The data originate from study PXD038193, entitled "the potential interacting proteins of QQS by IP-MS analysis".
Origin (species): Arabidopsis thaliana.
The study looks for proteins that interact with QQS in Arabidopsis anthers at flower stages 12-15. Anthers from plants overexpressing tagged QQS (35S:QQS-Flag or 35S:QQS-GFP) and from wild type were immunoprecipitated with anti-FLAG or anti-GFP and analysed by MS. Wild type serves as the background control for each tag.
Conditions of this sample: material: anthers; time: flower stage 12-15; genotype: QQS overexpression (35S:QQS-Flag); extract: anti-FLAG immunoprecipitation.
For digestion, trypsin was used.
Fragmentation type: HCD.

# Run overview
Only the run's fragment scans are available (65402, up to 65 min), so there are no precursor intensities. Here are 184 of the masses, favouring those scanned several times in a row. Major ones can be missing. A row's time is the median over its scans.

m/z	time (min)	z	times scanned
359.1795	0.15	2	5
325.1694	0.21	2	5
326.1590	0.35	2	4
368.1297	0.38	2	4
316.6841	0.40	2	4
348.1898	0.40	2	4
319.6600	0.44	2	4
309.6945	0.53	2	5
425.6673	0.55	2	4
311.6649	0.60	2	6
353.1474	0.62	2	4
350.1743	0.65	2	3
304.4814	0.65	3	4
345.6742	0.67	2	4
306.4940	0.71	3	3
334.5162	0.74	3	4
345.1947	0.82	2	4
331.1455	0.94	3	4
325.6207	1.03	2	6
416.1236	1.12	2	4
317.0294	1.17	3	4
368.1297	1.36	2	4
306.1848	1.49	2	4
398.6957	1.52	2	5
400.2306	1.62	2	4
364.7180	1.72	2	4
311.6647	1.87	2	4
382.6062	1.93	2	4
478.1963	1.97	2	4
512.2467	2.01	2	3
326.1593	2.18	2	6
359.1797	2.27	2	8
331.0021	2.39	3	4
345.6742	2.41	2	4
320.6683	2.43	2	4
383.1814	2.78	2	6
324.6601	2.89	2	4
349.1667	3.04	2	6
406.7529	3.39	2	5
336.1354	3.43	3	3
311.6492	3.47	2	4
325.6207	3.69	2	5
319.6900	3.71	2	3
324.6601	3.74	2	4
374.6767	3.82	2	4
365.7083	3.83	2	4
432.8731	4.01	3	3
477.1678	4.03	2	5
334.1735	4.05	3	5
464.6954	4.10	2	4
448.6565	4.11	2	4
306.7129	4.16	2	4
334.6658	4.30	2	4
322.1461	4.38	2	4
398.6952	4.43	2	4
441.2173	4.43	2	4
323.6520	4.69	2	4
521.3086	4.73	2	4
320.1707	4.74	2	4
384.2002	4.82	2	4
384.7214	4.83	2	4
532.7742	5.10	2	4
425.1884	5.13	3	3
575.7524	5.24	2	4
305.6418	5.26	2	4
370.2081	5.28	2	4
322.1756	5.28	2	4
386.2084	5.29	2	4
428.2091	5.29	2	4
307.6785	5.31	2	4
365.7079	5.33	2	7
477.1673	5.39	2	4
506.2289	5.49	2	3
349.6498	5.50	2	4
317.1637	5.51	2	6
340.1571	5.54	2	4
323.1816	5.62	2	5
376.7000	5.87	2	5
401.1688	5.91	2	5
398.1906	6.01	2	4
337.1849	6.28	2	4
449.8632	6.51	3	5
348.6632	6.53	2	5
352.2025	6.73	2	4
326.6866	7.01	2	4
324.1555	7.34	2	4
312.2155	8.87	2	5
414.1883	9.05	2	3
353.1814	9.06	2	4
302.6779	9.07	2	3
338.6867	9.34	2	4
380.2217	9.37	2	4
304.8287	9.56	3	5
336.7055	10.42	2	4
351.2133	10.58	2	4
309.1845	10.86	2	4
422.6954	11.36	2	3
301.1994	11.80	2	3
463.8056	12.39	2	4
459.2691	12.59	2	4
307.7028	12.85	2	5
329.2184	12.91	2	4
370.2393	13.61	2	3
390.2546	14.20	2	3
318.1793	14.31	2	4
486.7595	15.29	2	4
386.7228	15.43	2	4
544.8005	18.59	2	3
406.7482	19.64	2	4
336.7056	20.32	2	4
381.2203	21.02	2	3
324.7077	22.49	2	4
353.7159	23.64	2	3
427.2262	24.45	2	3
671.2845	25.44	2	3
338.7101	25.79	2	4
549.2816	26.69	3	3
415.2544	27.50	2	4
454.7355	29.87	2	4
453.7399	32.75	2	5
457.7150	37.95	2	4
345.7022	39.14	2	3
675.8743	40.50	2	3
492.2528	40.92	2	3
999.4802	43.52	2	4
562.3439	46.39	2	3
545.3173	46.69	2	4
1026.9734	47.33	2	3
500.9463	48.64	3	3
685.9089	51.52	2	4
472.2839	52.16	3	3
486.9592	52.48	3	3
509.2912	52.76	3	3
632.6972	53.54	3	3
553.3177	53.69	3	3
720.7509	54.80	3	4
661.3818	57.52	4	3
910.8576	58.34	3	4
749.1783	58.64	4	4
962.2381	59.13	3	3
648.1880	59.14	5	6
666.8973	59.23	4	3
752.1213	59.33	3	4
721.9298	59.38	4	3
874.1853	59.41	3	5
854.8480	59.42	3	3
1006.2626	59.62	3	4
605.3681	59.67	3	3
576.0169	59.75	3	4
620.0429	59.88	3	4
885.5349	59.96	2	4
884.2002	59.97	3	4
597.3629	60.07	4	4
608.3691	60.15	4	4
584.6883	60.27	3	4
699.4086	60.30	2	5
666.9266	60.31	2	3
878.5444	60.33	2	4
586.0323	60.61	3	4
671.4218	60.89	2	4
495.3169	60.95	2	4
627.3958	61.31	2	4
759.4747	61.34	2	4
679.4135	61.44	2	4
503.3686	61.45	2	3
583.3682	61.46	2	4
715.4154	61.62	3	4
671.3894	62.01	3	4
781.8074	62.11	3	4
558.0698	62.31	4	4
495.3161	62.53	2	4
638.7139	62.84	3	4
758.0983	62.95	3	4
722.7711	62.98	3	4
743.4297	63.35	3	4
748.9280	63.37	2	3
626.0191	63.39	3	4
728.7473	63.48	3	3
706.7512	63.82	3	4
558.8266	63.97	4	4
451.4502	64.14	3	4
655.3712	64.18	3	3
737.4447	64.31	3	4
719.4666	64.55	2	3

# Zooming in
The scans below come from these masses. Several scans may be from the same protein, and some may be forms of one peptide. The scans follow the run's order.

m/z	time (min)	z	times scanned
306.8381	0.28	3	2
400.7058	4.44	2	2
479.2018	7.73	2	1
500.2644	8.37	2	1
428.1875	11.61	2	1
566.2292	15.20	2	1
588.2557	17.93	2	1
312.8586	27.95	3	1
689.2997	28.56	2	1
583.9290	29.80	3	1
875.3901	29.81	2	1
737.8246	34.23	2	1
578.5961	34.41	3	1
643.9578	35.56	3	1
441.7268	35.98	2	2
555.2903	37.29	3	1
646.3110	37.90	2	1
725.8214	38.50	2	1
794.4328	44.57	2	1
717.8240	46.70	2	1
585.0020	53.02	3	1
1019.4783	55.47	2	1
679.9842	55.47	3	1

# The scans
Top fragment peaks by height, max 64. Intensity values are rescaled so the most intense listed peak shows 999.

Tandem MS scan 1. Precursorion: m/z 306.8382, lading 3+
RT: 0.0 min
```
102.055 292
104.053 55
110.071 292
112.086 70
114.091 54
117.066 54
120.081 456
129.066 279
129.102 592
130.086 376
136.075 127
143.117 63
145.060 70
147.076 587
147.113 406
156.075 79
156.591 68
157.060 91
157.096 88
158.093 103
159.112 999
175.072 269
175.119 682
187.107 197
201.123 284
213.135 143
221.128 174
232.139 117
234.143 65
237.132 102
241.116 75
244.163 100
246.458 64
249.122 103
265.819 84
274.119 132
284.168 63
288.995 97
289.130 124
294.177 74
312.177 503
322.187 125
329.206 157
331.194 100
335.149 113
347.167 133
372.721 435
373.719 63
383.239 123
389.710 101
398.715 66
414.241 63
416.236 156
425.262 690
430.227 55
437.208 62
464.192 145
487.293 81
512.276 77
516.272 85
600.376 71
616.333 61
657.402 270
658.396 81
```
Leading candidate: SSSGLRPSK
Est. probability: 99%
Fragment annotation: 112.09 = R-NH3 immonium | 129.10 = y1-H2O | 130.09 = y1-NH3 | 147.08 = a2 | 147.11 = y1 | 157.06 = b2-H2O | 157.10 = y3-H2O++ | 175.07 = b2 | 234.14 = y2 | 329.21 = y6++ | 331.19 = y3 | 372.72 = y7++ | 414.24 = SGLR internal | 416.24 = y8++ | 487.29 = y4 | 600.38 = y5 | 657.40 = y6

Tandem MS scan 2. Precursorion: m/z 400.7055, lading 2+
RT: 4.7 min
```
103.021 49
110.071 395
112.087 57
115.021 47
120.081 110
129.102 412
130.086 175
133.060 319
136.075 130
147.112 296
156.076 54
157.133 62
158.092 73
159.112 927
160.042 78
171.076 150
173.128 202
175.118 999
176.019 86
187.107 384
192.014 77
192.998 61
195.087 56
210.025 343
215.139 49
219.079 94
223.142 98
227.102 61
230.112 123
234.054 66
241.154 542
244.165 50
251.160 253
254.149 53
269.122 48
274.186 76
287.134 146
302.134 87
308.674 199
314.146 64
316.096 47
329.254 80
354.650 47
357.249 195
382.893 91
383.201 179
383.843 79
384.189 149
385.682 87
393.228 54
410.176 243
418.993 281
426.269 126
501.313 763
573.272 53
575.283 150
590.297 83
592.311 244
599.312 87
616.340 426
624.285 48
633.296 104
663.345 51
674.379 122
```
Leading candidate: HGSQPFK
Est. probability: 60%
Runners-up: other - 40%
Fragment annotation: 110.07 = H immonium | 120.08 = F immonium | 129.10 = y1-H2O | 130.09 = y1-NH3 | 147.11 = y1 | 195.09 = b2 | 410.18 = b4 | 663.35 = y6

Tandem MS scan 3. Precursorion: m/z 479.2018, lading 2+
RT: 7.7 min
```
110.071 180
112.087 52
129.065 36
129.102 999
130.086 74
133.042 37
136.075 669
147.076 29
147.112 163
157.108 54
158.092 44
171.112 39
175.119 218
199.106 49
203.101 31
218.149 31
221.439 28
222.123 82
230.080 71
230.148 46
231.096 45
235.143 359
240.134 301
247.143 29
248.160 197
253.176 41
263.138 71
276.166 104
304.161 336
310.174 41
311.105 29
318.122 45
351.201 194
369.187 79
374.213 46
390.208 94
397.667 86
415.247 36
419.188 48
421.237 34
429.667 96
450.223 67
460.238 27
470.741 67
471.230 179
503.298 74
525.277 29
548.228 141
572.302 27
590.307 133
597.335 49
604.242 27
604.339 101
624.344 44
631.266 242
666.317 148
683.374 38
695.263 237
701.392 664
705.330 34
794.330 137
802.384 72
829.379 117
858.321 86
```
Leading candidate: VYM(ox)EDER
Est. probability: 99%
Fragment annotation: 112.09 = R-NH3 immonium | 136.08 = Y immonium | 157.11 = y1-H2O | 158.09 = y1-NH3 | 175.12 = y1 | 235.14 = a2 | 263.14 = b2 | 304.16 = y2 | 397.67 = y6-CH4SO++ | 419.19 = y3 | 429.67 = y6++ | 548.23 = y4 | 631.27 = y5-CH4SO | 695.26 = y5 | 794.33 = y6-CH4SO | 858.32 = y6

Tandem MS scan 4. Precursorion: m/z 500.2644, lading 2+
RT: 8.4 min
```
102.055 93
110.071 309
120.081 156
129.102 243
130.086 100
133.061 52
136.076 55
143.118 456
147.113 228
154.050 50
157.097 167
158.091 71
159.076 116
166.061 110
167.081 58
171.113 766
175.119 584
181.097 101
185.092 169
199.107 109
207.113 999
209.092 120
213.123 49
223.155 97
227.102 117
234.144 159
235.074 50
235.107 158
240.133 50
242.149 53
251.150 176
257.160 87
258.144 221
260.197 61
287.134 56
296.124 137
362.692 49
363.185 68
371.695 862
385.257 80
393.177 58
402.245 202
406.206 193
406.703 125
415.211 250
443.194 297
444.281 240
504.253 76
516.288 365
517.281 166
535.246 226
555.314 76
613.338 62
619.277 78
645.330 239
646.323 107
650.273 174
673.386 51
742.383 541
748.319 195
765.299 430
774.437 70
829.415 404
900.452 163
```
Leading candidate: VASPENGAVR
Est. probability: 99%
Fragment annotation: 102.06 = E immonium | 143.12 = a2 | 157.10 = SP-CO internal | 158.09 = y1-NH3 | 159.08 = AS internal | 167.08 = SP-H2O internal | 171.11 = b2 | 175.12 = y1 | 185.09 = SP internal | 199.11 = PE-CO internal | 209.09 = PE-H2O internal | 227.10 = PE internal | 240.13 = b3-H2O | 257.16 = y2-NH3 | 258.14 = b3 | 362.69 = y7-H2O++ | 363.19 = y7-NH3++ | 371.70 = y7++ | 402.25 = y4 | 406.21 = y8-H2O++ | 415.21 = y8++ | 516.29 = y5 | 645.33 = y6 | 742.38 = y7 | 829.42 = y8 | 900.45 = y9

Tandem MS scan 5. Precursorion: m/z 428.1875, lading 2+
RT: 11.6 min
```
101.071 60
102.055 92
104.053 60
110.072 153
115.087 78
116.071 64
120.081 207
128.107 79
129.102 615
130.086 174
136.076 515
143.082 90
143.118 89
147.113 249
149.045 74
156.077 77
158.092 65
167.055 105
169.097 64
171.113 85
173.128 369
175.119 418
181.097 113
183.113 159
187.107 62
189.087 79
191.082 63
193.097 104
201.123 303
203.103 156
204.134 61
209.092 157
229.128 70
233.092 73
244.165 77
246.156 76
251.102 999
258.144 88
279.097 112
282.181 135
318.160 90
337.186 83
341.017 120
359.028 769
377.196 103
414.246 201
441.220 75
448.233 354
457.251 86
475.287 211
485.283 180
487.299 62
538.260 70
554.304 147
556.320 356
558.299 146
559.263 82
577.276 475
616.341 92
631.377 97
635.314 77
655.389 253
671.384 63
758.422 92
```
Leading candidate: DYEAMAR
Est. probability: 98%
Fragment annotation: 102.06 = E immonium | 104.05 = M immonium | 136.08 = Y immonium | 158.09 = y1-NH3 | 175.12 = y1 | 229.13 = y2-NH3 | 246.16 = y2 | 251.10 = a2 | 279.10 = b2 | 377.20 = y3 | 448.23 = y4 | 559.26 = y5-H2O | 577.28 = y5

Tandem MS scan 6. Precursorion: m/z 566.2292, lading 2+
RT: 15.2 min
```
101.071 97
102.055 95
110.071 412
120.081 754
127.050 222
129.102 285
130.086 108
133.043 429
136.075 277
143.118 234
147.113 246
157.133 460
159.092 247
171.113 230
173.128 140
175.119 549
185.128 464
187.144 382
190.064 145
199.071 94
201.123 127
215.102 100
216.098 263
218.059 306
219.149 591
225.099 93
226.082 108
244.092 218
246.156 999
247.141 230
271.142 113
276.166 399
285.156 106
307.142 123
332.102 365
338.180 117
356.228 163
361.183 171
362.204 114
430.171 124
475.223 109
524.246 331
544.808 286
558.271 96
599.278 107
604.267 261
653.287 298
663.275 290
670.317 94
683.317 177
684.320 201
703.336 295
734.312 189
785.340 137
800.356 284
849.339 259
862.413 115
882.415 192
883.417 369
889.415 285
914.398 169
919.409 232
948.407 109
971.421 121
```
Leading candidate: C(cam)GNFEYDAR
Est. probability: 99%
Fragment annotation: 102.06 = E immonium | 120.08 = F immonium | 133.04 = a1 | 136.08 = Y immonium | 175.12 = y1 | 190.06 = a2 | 218.06 = b2 | 246.16 = y2 | 332.10 = b3 | 361.18 = y3 | 524.25 = y4 | 653.29 = y5 | 800.36 = y6 | 914.40 = y7 | 971.42 = y8

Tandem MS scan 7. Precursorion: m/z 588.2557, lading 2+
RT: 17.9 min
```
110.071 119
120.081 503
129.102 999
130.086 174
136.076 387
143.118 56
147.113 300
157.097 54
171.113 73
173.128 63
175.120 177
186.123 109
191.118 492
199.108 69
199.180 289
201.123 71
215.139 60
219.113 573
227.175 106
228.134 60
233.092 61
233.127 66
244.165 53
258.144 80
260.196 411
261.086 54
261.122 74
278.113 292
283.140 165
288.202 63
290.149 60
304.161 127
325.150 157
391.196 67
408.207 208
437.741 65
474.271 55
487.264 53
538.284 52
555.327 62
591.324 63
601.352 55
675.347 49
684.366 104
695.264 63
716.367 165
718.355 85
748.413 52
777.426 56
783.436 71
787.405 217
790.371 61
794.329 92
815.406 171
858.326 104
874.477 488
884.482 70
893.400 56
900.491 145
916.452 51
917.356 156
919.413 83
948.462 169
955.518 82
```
Compared with scan 3, the neutral mass is about 218.11 Da heavier. Recurring here: scan 3's y1, y2, y5 and y6.
Leading candidate: AFVYM(ox)EDER
Est. probability: 75%
Runners-up: other - 25%
Fragment annotation: 120.08 = F immonium | 136.08 = Y immonium | 175.12 = y1 | 191.12 = a2 | 219.11 = b2 | 304.16 = y2 | 695.26 = y5 | 794.33 = y6-CH4SO | 858.33 = y6 | 893.40 = y7-CH4SO

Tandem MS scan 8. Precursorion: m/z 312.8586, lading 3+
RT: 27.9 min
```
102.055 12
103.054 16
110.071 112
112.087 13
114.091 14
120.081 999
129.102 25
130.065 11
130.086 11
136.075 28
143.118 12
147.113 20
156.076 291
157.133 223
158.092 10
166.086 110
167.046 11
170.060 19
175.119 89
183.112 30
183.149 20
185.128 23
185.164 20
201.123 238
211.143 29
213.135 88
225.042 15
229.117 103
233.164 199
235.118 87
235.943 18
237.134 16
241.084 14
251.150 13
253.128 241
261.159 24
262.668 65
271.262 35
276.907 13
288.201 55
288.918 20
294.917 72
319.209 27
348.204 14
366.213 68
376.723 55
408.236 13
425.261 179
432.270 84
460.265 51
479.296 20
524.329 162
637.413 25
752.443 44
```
Leading candidate: AIDLVHIR
Est. probability: 99%
Fragment annotation: 110.07 = H immonium | 112.09 = R-NH3 immonium | 157.13 = a2 | 158.09 = y1-NH3 | 175.12 = y1 | 185.13 = b2 | 213.14 = y3++ | 262.67 = y4++ | 288.20 = y2 | 319.21 = y5++ | 376.72 = y6++ | 408.24 = y3-NH3 | 425.26 = y3 | 524.33 = y4 | 637.41 = y5 | 752.44 = y6

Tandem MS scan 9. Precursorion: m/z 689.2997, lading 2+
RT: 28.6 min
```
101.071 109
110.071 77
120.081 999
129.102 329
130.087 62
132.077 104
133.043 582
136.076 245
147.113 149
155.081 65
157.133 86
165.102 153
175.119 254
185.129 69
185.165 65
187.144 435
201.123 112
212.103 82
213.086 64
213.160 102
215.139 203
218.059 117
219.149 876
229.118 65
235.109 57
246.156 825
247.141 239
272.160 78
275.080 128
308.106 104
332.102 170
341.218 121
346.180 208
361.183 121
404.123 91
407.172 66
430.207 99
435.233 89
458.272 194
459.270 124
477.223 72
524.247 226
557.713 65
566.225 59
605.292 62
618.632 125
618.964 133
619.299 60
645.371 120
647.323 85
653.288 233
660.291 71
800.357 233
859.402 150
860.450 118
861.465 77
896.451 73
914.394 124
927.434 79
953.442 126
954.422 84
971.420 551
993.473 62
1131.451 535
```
Relative to scan 6, this peptide measures about 246.14 Da heavier. Recurring here: that scan's y1, y2, y3, y4, y5, y6, y7 and y8.
Leading candidate: VFC(cam)GNFEYDAR
Est. probability: 99%
Fragment annotation: 120.08 = F immonium | 133.04 = C(cam) immonium | 136.08 = Y immonium | 175.12 = y1 | 218.06 = C(cam)G internal | 219.15 = a2 | 246.16 = y2 | 247.14 = b2 | 308.11 = FC(cam) internal | 332.10 = C(cam)GN internal | 361.18 = y3 | 407.17 = b3 | 524.25 = y4 | 557.71 = y9-NH3++ | 566.23 = y9++ | 653.29 = y5 | 800.36 = y6 | 914.39 = y7 | 971.42 = y8 | 1131.45 = y9

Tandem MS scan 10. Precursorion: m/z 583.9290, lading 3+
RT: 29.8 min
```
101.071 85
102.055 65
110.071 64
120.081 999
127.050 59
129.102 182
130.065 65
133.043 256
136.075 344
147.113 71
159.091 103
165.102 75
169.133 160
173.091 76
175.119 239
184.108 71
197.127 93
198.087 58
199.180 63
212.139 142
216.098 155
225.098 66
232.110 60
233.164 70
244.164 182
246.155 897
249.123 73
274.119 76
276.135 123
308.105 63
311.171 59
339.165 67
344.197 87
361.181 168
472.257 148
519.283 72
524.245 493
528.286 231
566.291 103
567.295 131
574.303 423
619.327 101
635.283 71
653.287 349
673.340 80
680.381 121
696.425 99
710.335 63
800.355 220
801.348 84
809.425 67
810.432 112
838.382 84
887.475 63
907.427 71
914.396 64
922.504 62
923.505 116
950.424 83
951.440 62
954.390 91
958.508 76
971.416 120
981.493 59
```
Compared with scan 9, the neutral mass is about 372.18 Da heavier. Shared peaks include scan 9's y1, y2, y3, y4, y5, y6, y7 and y8. Shifted by that mass: that scan's b2 to 619.33 (b5 here).
Leading candidate: M(ox)KPVFC(cam)GNFEYDAR
Est. probability: 99%
Fragment annotation: 102.06 = E immonium | 120.08 = F immonium | 133.04 = C(cam) immonium | 136.08 = Y immonium | 169.13 = PV-CO internal | 175.12 = y1 | 197.13 = PV internal | 212.14 = b2-CH4SO | 246.16 = y2 | 276.14 = b2 | 308.11 = FC(cam) internal | 344.20 = PVF internal | 361.18 = y3 | 472.26 = b4 | 524.25 = y4 | 619.33 = b5 | 635.28 = y5-H2O | 653.29 = y5 | 800.36 = y6 | 914.40 = y7 | 950.42 = b8 | 954.39 = y8-NH3 | 971.42 = y8

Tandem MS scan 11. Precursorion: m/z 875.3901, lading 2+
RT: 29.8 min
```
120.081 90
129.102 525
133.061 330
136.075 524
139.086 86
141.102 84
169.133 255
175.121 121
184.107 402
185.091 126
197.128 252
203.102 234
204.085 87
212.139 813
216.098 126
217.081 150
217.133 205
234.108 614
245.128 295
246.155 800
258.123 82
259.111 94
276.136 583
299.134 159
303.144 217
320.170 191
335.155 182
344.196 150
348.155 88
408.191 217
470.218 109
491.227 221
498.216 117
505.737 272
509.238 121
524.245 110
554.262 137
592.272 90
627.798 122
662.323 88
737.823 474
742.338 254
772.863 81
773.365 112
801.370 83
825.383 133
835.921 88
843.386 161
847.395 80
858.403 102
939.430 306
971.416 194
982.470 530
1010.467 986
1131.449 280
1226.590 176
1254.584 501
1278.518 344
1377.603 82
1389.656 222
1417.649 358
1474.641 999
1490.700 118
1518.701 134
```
The same neutral mass as scan 10, in a different charge state and at about the same time. The peaks in common include that scan's b2, y1, y2, y4 and y8.
Leading candidate: M(ox)KPVFC(cam)GNFEYDAR
Est. probability: 99%
Fragment annotation: 120.08 = F immonium | 136.08 = Y immonium | 175.12 = y1 | 212.14 = b2-CH4SO | 246.16 = y2 | 258.12 = b2-H2O | 259.11 = b2-NH3 | 276.14 = b2 | 344.20 = PVF internal | 524.25 = y4 | 737.82 = y12++ | 843.39 = parent-CH4SO++ | 971.42 = y8 | 1131.45 = y9 | 1278.52 = y10 | 1474.64 = y12

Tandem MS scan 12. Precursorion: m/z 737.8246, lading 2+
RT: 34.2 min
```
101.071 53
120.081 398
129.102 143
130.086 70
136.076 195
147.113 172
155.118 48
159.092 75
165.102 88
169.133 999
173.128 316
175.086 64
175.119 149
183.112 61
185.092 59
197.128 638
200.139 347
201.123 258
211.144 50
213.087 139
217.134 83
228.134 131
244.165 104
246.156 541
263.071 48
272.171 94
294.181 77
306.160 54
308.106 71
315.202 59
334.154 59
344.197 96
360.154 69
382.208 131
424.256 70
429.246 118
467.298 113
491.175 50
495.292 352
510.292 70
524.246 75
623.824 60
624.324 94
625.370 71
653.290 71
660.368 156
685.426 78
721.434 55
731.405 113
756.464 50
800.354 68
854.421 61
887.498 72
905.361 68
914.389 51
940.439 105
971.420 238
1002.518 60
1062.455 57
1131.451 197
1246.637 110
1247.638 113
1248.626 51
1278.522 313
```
Relative to scan 9, this peptide measures about 97.05 Da heavier. Shared peaks include scan 9's y1, y2, y4, y5, y6, y8 and y9. Moved by the same mass: that scan's b2 to 344.20 (b3 here).
Leading candidate: PVFC(cam)GNFEYDAR
Est. probability: 99%
Fragment annotation: 120.08 = F immonium | 136.08 = Y immonium | 169.13 = a2 | 175.12 = y1 | 197.13 = b2 | 246.16 = y2 | 308.11 = FC(cam) internal | 344.20 = b3 | 524.25 = y4 | 653.29 = y5 | 800.35 = y6 | 971.42 = y8 | 1131.45 = y9 | 1278.52 = y10

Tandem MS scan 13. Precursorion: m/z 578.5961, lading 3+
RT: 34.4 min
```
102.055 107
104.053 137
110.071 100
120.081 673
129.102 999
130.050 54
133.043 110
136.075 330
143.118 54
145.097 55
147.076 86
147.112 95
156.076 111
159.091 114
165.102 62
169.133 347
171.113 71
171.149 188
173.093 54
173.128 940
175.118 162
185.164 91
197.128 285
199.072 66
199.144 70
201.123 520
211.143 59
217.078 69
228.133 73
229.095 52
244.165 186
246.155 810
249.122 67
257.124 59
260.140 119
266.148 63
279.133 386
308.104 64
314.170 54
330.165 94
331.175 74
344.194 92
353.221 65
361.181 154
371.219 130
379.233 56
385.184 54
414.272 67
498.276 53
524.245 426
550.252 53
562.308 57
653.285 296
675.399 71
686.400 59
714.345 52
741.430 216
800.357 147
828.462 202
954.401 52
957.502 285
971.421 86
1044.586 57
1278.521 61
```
Compared with scan 10, this peptide measures about 16.00 Da lighter. Recurring here: that scan's y1, y2, y3, y4, y5, y6 and y8. Shifted by that mass: that scan's b2 to 260.14.
Leading candidate: MKPVFC(cam)GNFEYDAR
Est. probability: 99%
Fragment annotation: 102.06 = E immonium | 104.05 = M immonium | 120.08 = F immonium | 133.04 = C(cam) immonium | 136.08 = Y immonium | 175.12 = y1 | 246.16 = y2 | 260.14 = b2 | 344.19 = PVF internal | 361.18 = y3 | 524.25 = y4 | 653.29 = y5 | 800.36 = y6 | 954.40 = y8-NH3 | 971.42 = y8 | 1278.52 = y10
Likely co-fragmented peptide: SLESPVMGLPK, 2+, precursor 579.31. Ions: 147.11 = y1 | 201.12 = b2 | 244.17 = y2 | 330.17 = b3 | 414.27 = y4 | 741.43 = y7 | 828.46 = y8 | 957.50 = y9

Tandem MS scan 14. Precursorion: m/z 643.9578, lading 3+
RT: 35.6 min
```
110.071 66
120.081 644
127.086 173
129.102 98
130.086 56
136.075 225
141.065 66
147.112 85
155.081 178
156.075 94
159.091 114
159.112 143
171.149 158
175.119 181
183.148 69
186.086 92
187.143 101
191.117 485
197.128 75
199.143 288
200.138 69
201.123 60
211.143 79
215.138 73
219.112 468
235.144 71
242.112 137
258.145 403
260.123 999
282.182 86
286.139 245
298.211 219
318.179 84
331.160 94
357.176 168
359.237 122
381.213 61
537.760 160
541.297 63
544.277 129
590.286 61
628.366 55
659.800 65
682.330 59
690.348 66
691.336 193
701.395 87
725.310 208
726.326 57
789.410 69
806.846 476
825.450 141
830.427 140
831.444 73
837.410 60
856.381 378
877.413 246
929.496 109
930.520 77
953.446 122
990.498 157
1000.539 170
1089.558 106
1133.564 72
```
Leading candidate: AFVYMEDERDAEDAIR
Est. probability: 90%
Fragment annotation: 120.08 = F immonium | 136.08 = Y immonium | 175.12 = y1 | 191.12 = a2 | 219.11 = b2 | 318.18 = b3 | 359.24 = y3 | 537.76 = y9++ | 659.80 = y11++ | 725.31 = y12++ | 806.85 = y13++ | 856.38 = y14++

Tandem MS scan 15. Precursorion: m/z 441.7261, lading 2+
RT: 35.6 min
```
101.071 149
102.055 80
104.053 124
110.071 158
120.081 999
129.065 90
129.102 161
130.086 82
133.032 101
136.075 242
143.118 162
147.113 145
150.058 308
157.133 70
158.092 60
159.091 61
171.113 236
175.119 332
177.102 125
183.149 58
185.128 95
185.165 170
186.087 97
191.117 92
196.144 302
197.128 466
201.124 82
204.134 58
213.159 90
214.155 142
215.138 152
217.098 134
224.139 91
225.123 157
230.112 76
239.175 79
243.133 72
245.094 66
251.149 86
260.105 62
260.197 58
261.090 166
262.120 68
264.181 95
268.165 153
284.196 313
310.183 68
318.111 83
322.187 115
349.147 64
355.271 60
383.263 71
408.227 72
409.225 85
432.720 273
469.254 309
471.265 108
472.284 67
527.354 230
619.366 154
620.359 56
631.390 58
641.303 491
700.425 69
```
Leading candidate: QLGDFFR
Est. probability: 98%
Fragment annotation: 101.07 = a1 | 120.08 = F immonium | 158.09 = y1-NH3 | 175.12 = y1 | 214.16 = a2 | 224.14 = b2-H2O | 225.12 = b2-NH3 | 322.19 = y2 | 432.72 = parent-H2O++ | 469.25 = y3 | 641.30 = y5

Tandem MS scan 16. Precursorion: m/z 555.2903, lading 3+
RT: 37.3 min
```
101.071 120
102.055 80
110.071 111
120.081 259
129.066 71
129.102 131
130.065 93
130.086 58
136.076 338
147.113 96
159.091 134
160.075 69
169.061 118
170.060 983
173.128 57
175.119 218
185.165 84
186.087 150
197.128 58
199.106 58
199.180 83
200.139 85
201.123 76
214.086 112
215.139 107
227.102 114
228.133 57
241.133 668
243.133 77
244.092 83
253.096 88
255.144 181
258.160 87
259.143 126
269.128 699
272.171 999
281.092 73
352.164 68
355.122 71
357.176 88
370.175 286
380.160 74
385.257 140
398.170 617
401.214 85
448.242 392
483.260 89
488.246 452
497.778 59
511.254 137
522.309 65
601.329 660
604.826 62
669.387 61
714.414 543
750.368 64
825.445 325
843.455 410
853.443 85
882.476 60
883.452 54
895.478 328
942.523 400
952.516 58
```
Leading candidate: GQQNELVPEFHPLR
Est. probability: 85%
Runners-up: other - 15%
Fragment annotation: 101.07 = Q immonium | 102.06 = E immonium | 110.07 = H immonium | 120.08 = F immonium | 169.06 = b2-NH3 | 175.12 = y1 | 186.09 = b2 | 385.26 = y3 | 448.24 = y7++ | 497.78 = y8++ | 522.31 = y4 | 669.39 = y5 | 895.48 = y7

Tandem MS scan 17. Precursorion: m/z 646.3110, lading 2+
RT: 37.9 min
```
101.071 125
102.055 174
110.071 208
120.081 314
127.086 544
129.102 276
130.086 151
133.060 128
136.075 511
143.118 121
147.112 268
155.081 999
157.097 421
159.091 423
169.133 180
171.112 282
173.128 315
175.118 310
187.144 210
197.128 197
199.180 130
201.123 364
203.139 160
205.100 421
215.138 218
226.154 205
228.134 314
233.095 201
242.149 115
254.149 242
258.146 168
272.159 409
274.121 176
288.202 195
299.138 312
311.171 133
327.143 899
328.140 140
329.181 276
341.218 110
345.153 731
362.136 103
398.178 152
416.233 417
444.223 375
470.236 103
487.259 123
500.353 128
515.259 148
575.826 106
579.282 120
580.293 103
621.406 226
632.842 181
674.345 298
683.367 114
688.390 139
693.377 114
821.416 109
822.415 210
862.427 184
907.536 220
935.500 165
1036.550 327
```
Leading candidate: GSEAC(cam)VLEDLAK
Est. probability: 60%
Runners-up: other - 40%
Fragment annotation: 102.06 = E immonium | 129.10 = y1-H2O | 130.09 = y1-NH3 | 147.11 = y1 | 201.12 = y2-NH3 | 688.39 = y6

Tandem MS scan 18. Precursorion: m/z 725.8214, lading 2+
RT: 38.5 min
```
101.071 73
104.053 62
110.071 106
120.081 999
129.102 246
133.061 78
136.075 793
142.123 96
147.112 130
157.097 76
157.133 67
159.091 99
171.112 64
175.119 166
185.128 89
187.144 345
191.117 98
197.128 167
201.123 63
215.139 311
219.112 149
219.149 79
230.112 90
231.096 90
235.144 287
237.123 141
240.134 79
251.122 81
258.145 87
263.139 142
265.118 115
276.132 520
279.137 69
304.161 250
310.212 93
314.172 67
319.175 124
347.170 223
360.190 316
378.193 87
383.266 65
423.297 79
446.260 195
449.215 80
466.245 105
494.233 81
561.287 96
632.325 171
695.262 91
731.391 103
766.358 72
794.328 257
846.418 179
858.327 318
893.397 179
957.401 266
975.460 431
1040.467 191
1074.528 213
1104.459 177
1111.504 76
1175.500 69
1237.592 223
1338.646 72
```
Against scan 3, this peptide measures about 493.24 Da heavier. Recurring here: scan 3's y1, y2, y5 and y6.
Leading candidate: AGFAFVYM(ox)EDER
Est. probability: 99%
Fragment annotation: 101.07 = a2 | 104.05 = M immonium | 120.08 = F immonium | 136.08 = Y immonium | 175.12 = y1 | 276.13 = b3 | 304.16 = y2 | 319.18 = a4 | 347.17 = b4 | 466.25 = a5 | 494.23 = b5 | 695.26 = y5 | 794.33 = y6-CH4SO | 858.33 = y6 | 893.40 = y7-CH4SO | 957.40 = y7 | 1040.47 = y8-CH4SO | 1104.46 = y8 | 1111.50 = y9-CH4SO | 1175.50 = y9
Likely co-fragmented peptide: ITYVEDVADGLEK, 2+, precursor 726.37. Ions: 147.11 = y1 | 215.14 = b2 | 446.26 = y4 | 561.29 = y5 | 632.33 = y6 | 731.39 = y7 | 846.42 = y8 | 975.46 = y9 | 1074.53 = y10 | 1237.59 = y11 | 1338.65 = y12

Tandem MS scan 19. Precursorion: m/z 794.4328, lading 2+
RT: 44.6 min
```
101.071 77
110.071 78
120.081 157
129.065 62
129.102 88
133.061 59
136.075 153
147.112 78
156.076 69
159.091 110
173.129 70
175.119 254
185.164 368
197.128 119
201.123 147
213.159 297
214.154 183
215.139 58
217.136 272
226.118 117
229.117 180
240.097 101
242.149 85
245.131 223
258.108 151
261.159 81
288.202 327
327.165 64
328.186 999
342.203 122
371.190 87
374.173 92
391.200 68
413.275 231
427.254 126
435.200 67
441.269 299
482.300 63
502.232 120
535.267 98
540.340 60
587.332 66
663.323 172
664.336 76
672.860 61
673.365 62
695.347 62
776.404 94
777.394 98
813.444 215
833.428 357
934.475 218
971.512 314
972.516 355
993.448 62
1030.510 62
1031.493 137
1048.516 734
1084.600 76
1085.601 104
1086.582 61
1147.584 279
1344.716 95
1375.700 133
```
Leading candidate: VLDLVNTGIQC(cam)SLR
Est. probability: 99%
Fragment annotation: 101.07 = Q immonium | 173.13 = SL-CO internal | 175.12 = y1 | 185.16 = a2 | 201.12 = SL internal | 213.16 = b2 | 214.15 = IQ-CO internal | 229.12 = LD internal | 242.15 = IQ internal | 288.20 = y2 | 328.19 = b3 | 342.20 = LDL internal | 413.28 = a4 | 441.27 = b4 | 535.27 = y4 | 540.34 = b5 | 663.32 = y5 | 776.40 = y6 | 833.43 = y7 | 934.48 = y8 | 1030.51 = y9-H2O | 1031.49 = y9-NH3 | 1048.52 = y9 | 1147.58 = y10 | 1375.70 = y12

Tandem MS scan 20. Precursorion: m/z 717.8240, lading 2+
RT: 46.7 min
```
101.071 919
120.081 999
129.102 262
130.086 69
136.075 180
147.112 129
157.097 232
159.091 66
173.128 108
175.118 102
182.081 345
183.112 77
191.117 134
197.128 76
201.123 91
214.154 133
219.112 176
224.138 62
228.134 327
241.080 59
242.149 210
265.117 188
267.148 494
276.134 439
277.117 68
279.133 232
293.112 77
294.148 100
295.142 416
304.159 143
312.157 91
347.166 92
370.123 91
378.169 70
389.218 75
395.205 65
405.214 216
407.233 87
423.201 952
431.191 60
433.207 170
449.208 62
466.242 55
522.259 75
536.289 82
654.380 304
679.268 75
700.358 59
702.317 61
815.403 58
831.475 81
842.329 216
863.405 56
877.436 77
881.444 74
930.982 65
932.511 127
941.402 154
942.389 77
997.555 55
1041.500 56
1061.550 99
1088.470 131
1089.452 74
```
Relative to scan 18, the neutral mass is about 15.99 Da lighter. Shared peaks include scan 18's b3, b4, y1 and y2. Moved by the same mass: that scan's y5 to 679.27, y6 to 842.33, y7 to 941.40, y8 to 1088.47.
Leading candidate: AGFAFVYMEDER
Est. probability: 99%
Fragment annotation: 101.07 = a2 | 120.08 = F immonium | 136.08 = Y immonium | 175.12 = y1 | 276.13 = b3 | 304.16 = y2 | 347.17 = b4 | 423.20 = GFAF internal | 679.27 = y5 | 842.33 = y6 | 941.40 = y7 | 1088.47 = y8
Likely co-fragmented peptide: GVAFETIPVDLM(ox)K, 2+, precursor 718.38. Ions: 147.11 = y1 | 157.10 = b2 | 228.13 = b3 | 294.15 = y2 | 407.23 = y3 | 522.26 = y4 | 932.51 = y8 | 1061.55 = y9

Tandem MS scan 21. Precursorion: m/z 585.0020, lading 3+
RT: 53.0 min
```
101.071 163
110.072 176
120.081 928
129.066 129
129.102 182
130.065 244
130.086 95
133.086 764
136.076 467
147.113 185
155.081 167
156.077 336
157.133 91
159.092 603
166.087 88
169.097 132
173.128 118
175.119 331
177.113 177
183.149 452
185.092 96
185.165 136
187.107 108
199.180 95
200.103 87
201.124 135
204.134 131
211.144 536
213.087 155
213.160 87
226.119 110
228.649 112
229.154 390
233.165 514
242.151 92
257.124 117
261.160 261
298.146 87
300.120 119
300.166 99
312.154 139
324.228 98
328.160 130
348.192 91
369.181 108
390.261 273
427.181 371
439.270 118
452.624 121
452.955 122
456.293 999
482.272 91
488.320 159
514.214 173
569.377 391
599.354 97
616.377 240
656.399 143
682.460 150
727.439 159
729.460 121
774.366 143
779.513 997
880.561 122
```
Leading candidate: FLSPDVDVTPIIPALR
Est. probability: 99%
Fragment annotation: 120.08 = F immonium | 175.12 = y1 | 228.65 = y4++ | 233.17 = a2 | 261.16 = b2 | 300.12 = SPD internal | 312.15 = PDV internal | 324.23 = PII internal | 348.19 = b3 | 390.26 = y7++ | 427.18 = PDVD internal | 439.27 = y4-NH3 | 456.29 = y4 | 569.38 = y5 | 682.46 = y6 | 774.37 = b7 | 779.51 = y7 | 880.56 = y8

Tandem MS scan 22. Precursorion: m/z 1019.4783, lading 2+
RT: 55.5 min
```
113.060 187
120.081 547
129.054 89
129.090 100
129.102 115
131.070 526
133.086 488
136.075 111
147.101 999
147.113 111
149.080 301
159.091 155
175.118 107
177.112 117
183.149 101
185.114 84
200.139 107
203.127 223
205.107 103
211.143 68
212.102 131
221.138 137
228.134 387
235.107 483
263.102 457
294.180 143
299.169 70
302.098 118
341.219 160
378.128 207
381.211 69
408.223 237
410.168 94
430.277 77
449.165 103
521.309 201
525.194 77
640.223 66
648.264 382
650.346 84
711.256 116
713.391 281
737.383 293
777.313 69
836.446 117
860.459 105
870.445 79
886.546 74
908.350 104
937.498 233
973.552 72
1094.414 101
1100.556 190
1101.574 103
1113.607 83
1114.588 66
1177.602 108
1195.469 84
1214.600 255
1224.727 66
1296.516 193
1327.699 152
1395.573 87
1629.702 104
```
Leading candidate: DFFDDALNYTVSELNFK
Est. probability: 99%
Fragment annotation: 120.08 = F immonium | 129.10 = y1-H2O | 136.08 = Y immonium | 147.11 = y1 | 235.11 = a2 | 263.10 = b2 | 294.18 = y2 | 299.17 = ALN internal | 302.10 = DDA internal | 378.13 = FDD internal | 408.22 = y3 | 410.17 = b3 | 449.17 = FDDA internal | 521.31 = y4 | 525.19 = b4 | 640.22 = b5 | 650.35 = y5 | 711.26 = b6 | 737.38 = y6 | 836.45 = y7 | 937.50 = y8 | 1100.56 = y9 | 1214.60 = y10 | 1327.70 = y11

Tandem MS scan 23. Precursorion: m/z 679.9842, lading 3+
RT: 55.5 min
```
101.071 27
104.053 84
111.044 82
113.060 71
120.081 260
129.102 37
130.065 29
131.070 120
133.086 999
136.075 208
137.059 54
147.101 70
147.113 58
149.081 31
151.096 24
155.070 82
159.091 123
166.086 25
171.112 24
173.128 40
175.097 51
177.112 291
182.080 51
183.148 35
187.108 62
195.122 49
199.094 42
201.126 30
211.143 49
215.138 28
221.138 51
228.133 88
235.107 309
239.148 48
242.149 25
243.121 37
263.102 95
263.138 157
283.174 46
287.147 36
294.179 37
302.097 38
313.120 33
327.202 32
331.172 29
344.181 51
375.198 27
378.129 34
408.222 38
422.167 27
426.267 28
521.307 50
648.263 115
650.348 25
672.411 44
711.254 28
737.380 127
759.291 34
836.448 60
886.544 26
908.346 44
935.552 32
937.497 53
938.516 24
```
The same neutral mass as scan 22, at another charge and at about the same time. The peaks in common include scan 22's y1, y2, y3, y4, y5, y6, y7 and y8.
Leading candidate: DFFDDALNYTVSELNFK
Est. probability: 99%
Fragment annotation: 120.08 = F immonium | 129.10 = y1-H2O | 136.08 = Y immonium | 147.11 = y1 | 235.11 = a2 | 263.10 = b2 | 294.18 = y2 | 302.10 = DDA internal | 378.13 = FDD internal | 408.22 = y3 | 521.31 = y4 | 650.35 = y5 | 711.25 = b6 | 737.38 = y6 | 836.45 = y7 | 937.50 = y8

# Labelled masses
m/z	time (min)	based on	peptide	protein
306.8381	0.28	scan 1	SSSGLRPSK	RS41
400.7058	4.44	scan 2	HGSQPFK (uncertain)	ABC1K3, if the peptide is right
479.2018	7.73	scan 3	VYM(ox)EDER	RS41 (or a close relative)
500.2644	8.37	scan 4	VASPENGAVR	RS41
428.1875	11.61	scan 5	DYEAMAR	ABC1K3
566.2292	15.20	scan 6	C(cam)GNFEYDAR	RS41 (or a close relative)
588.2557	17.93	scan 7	AFVYM(ox)EDER (uncertain)	RS41 (or a close relative), if the peptide is right
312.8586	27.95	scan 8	AIDLVHIR	AUG5
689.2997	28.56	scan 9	VFC(cam)GNFEYDAR	RS41 (or a close relative)
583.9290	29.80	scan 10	M(ox)KPVFC(cam)GNFEYDAR	RS41 (or a close relative)
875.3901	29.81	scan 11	M(ox)KPVFC(cam)GNFEYDAR	RS41 (or a close relative)
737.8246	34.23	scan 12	PVFC(cam)GNFEYDAR	RS41 (or a close relative)
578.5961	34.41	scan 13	MKPVFC(cam)GNFEYDAR	RS41 (or a close relative)
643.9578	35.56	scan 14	AFVYMEDERDAEDAIR	RS41 (or a close relative)
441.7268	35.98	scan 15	QLGDFFR	CLO (or a close relative)
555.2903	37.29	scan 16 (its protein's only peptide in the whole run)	GQQNELVPEFHPLR	UGT76E11 (rests on one peptide)
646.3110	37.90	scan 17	GSEAC(cam)VLEDLAK (uncertain)	AUG5, if the peptide is right
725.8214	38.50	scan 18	AGFAFVYM(ox)EDER	RS41 (or a close relative)
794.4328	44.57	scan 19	VLDLVNTGIQC(cam)SLR	ABC1K3
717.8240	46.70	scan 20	AGFAFVYMEDER	RS41 (or a close relative)
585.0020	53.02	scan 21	FLSPDVDVTPIIPALR	ABC1K3
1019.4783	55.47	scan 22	DFFDDALNYTVSELNFK	ABC1K3
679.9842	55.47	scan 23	DFFDDALNYTVSELNFK	ABC1K3

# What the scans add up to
- Scans 1, 3, 4, 6, 9, 10, 11, 12, 13, 14, 18 and 20: 9 peptides of Serine/arginine-rich splicing factor RS41 (RS41, P92966). These scans cover residues 1-14, 35-53, 88-96 and 252-261 of its 356 residues. 7 of the peptides could also come from a close relative. Scan 7 may belong here too.
- Scans 5, 19, 21, 22 and 23: 4 peptides of Protein ACTIVITY OF BC1 COMPLEX KINASE 3, chloroplastic (ABC1K3, Q9MA15). These scans cover residues 355-368, 423-429 and 436-468 of its 711 residues. Scan 2 may belong here too.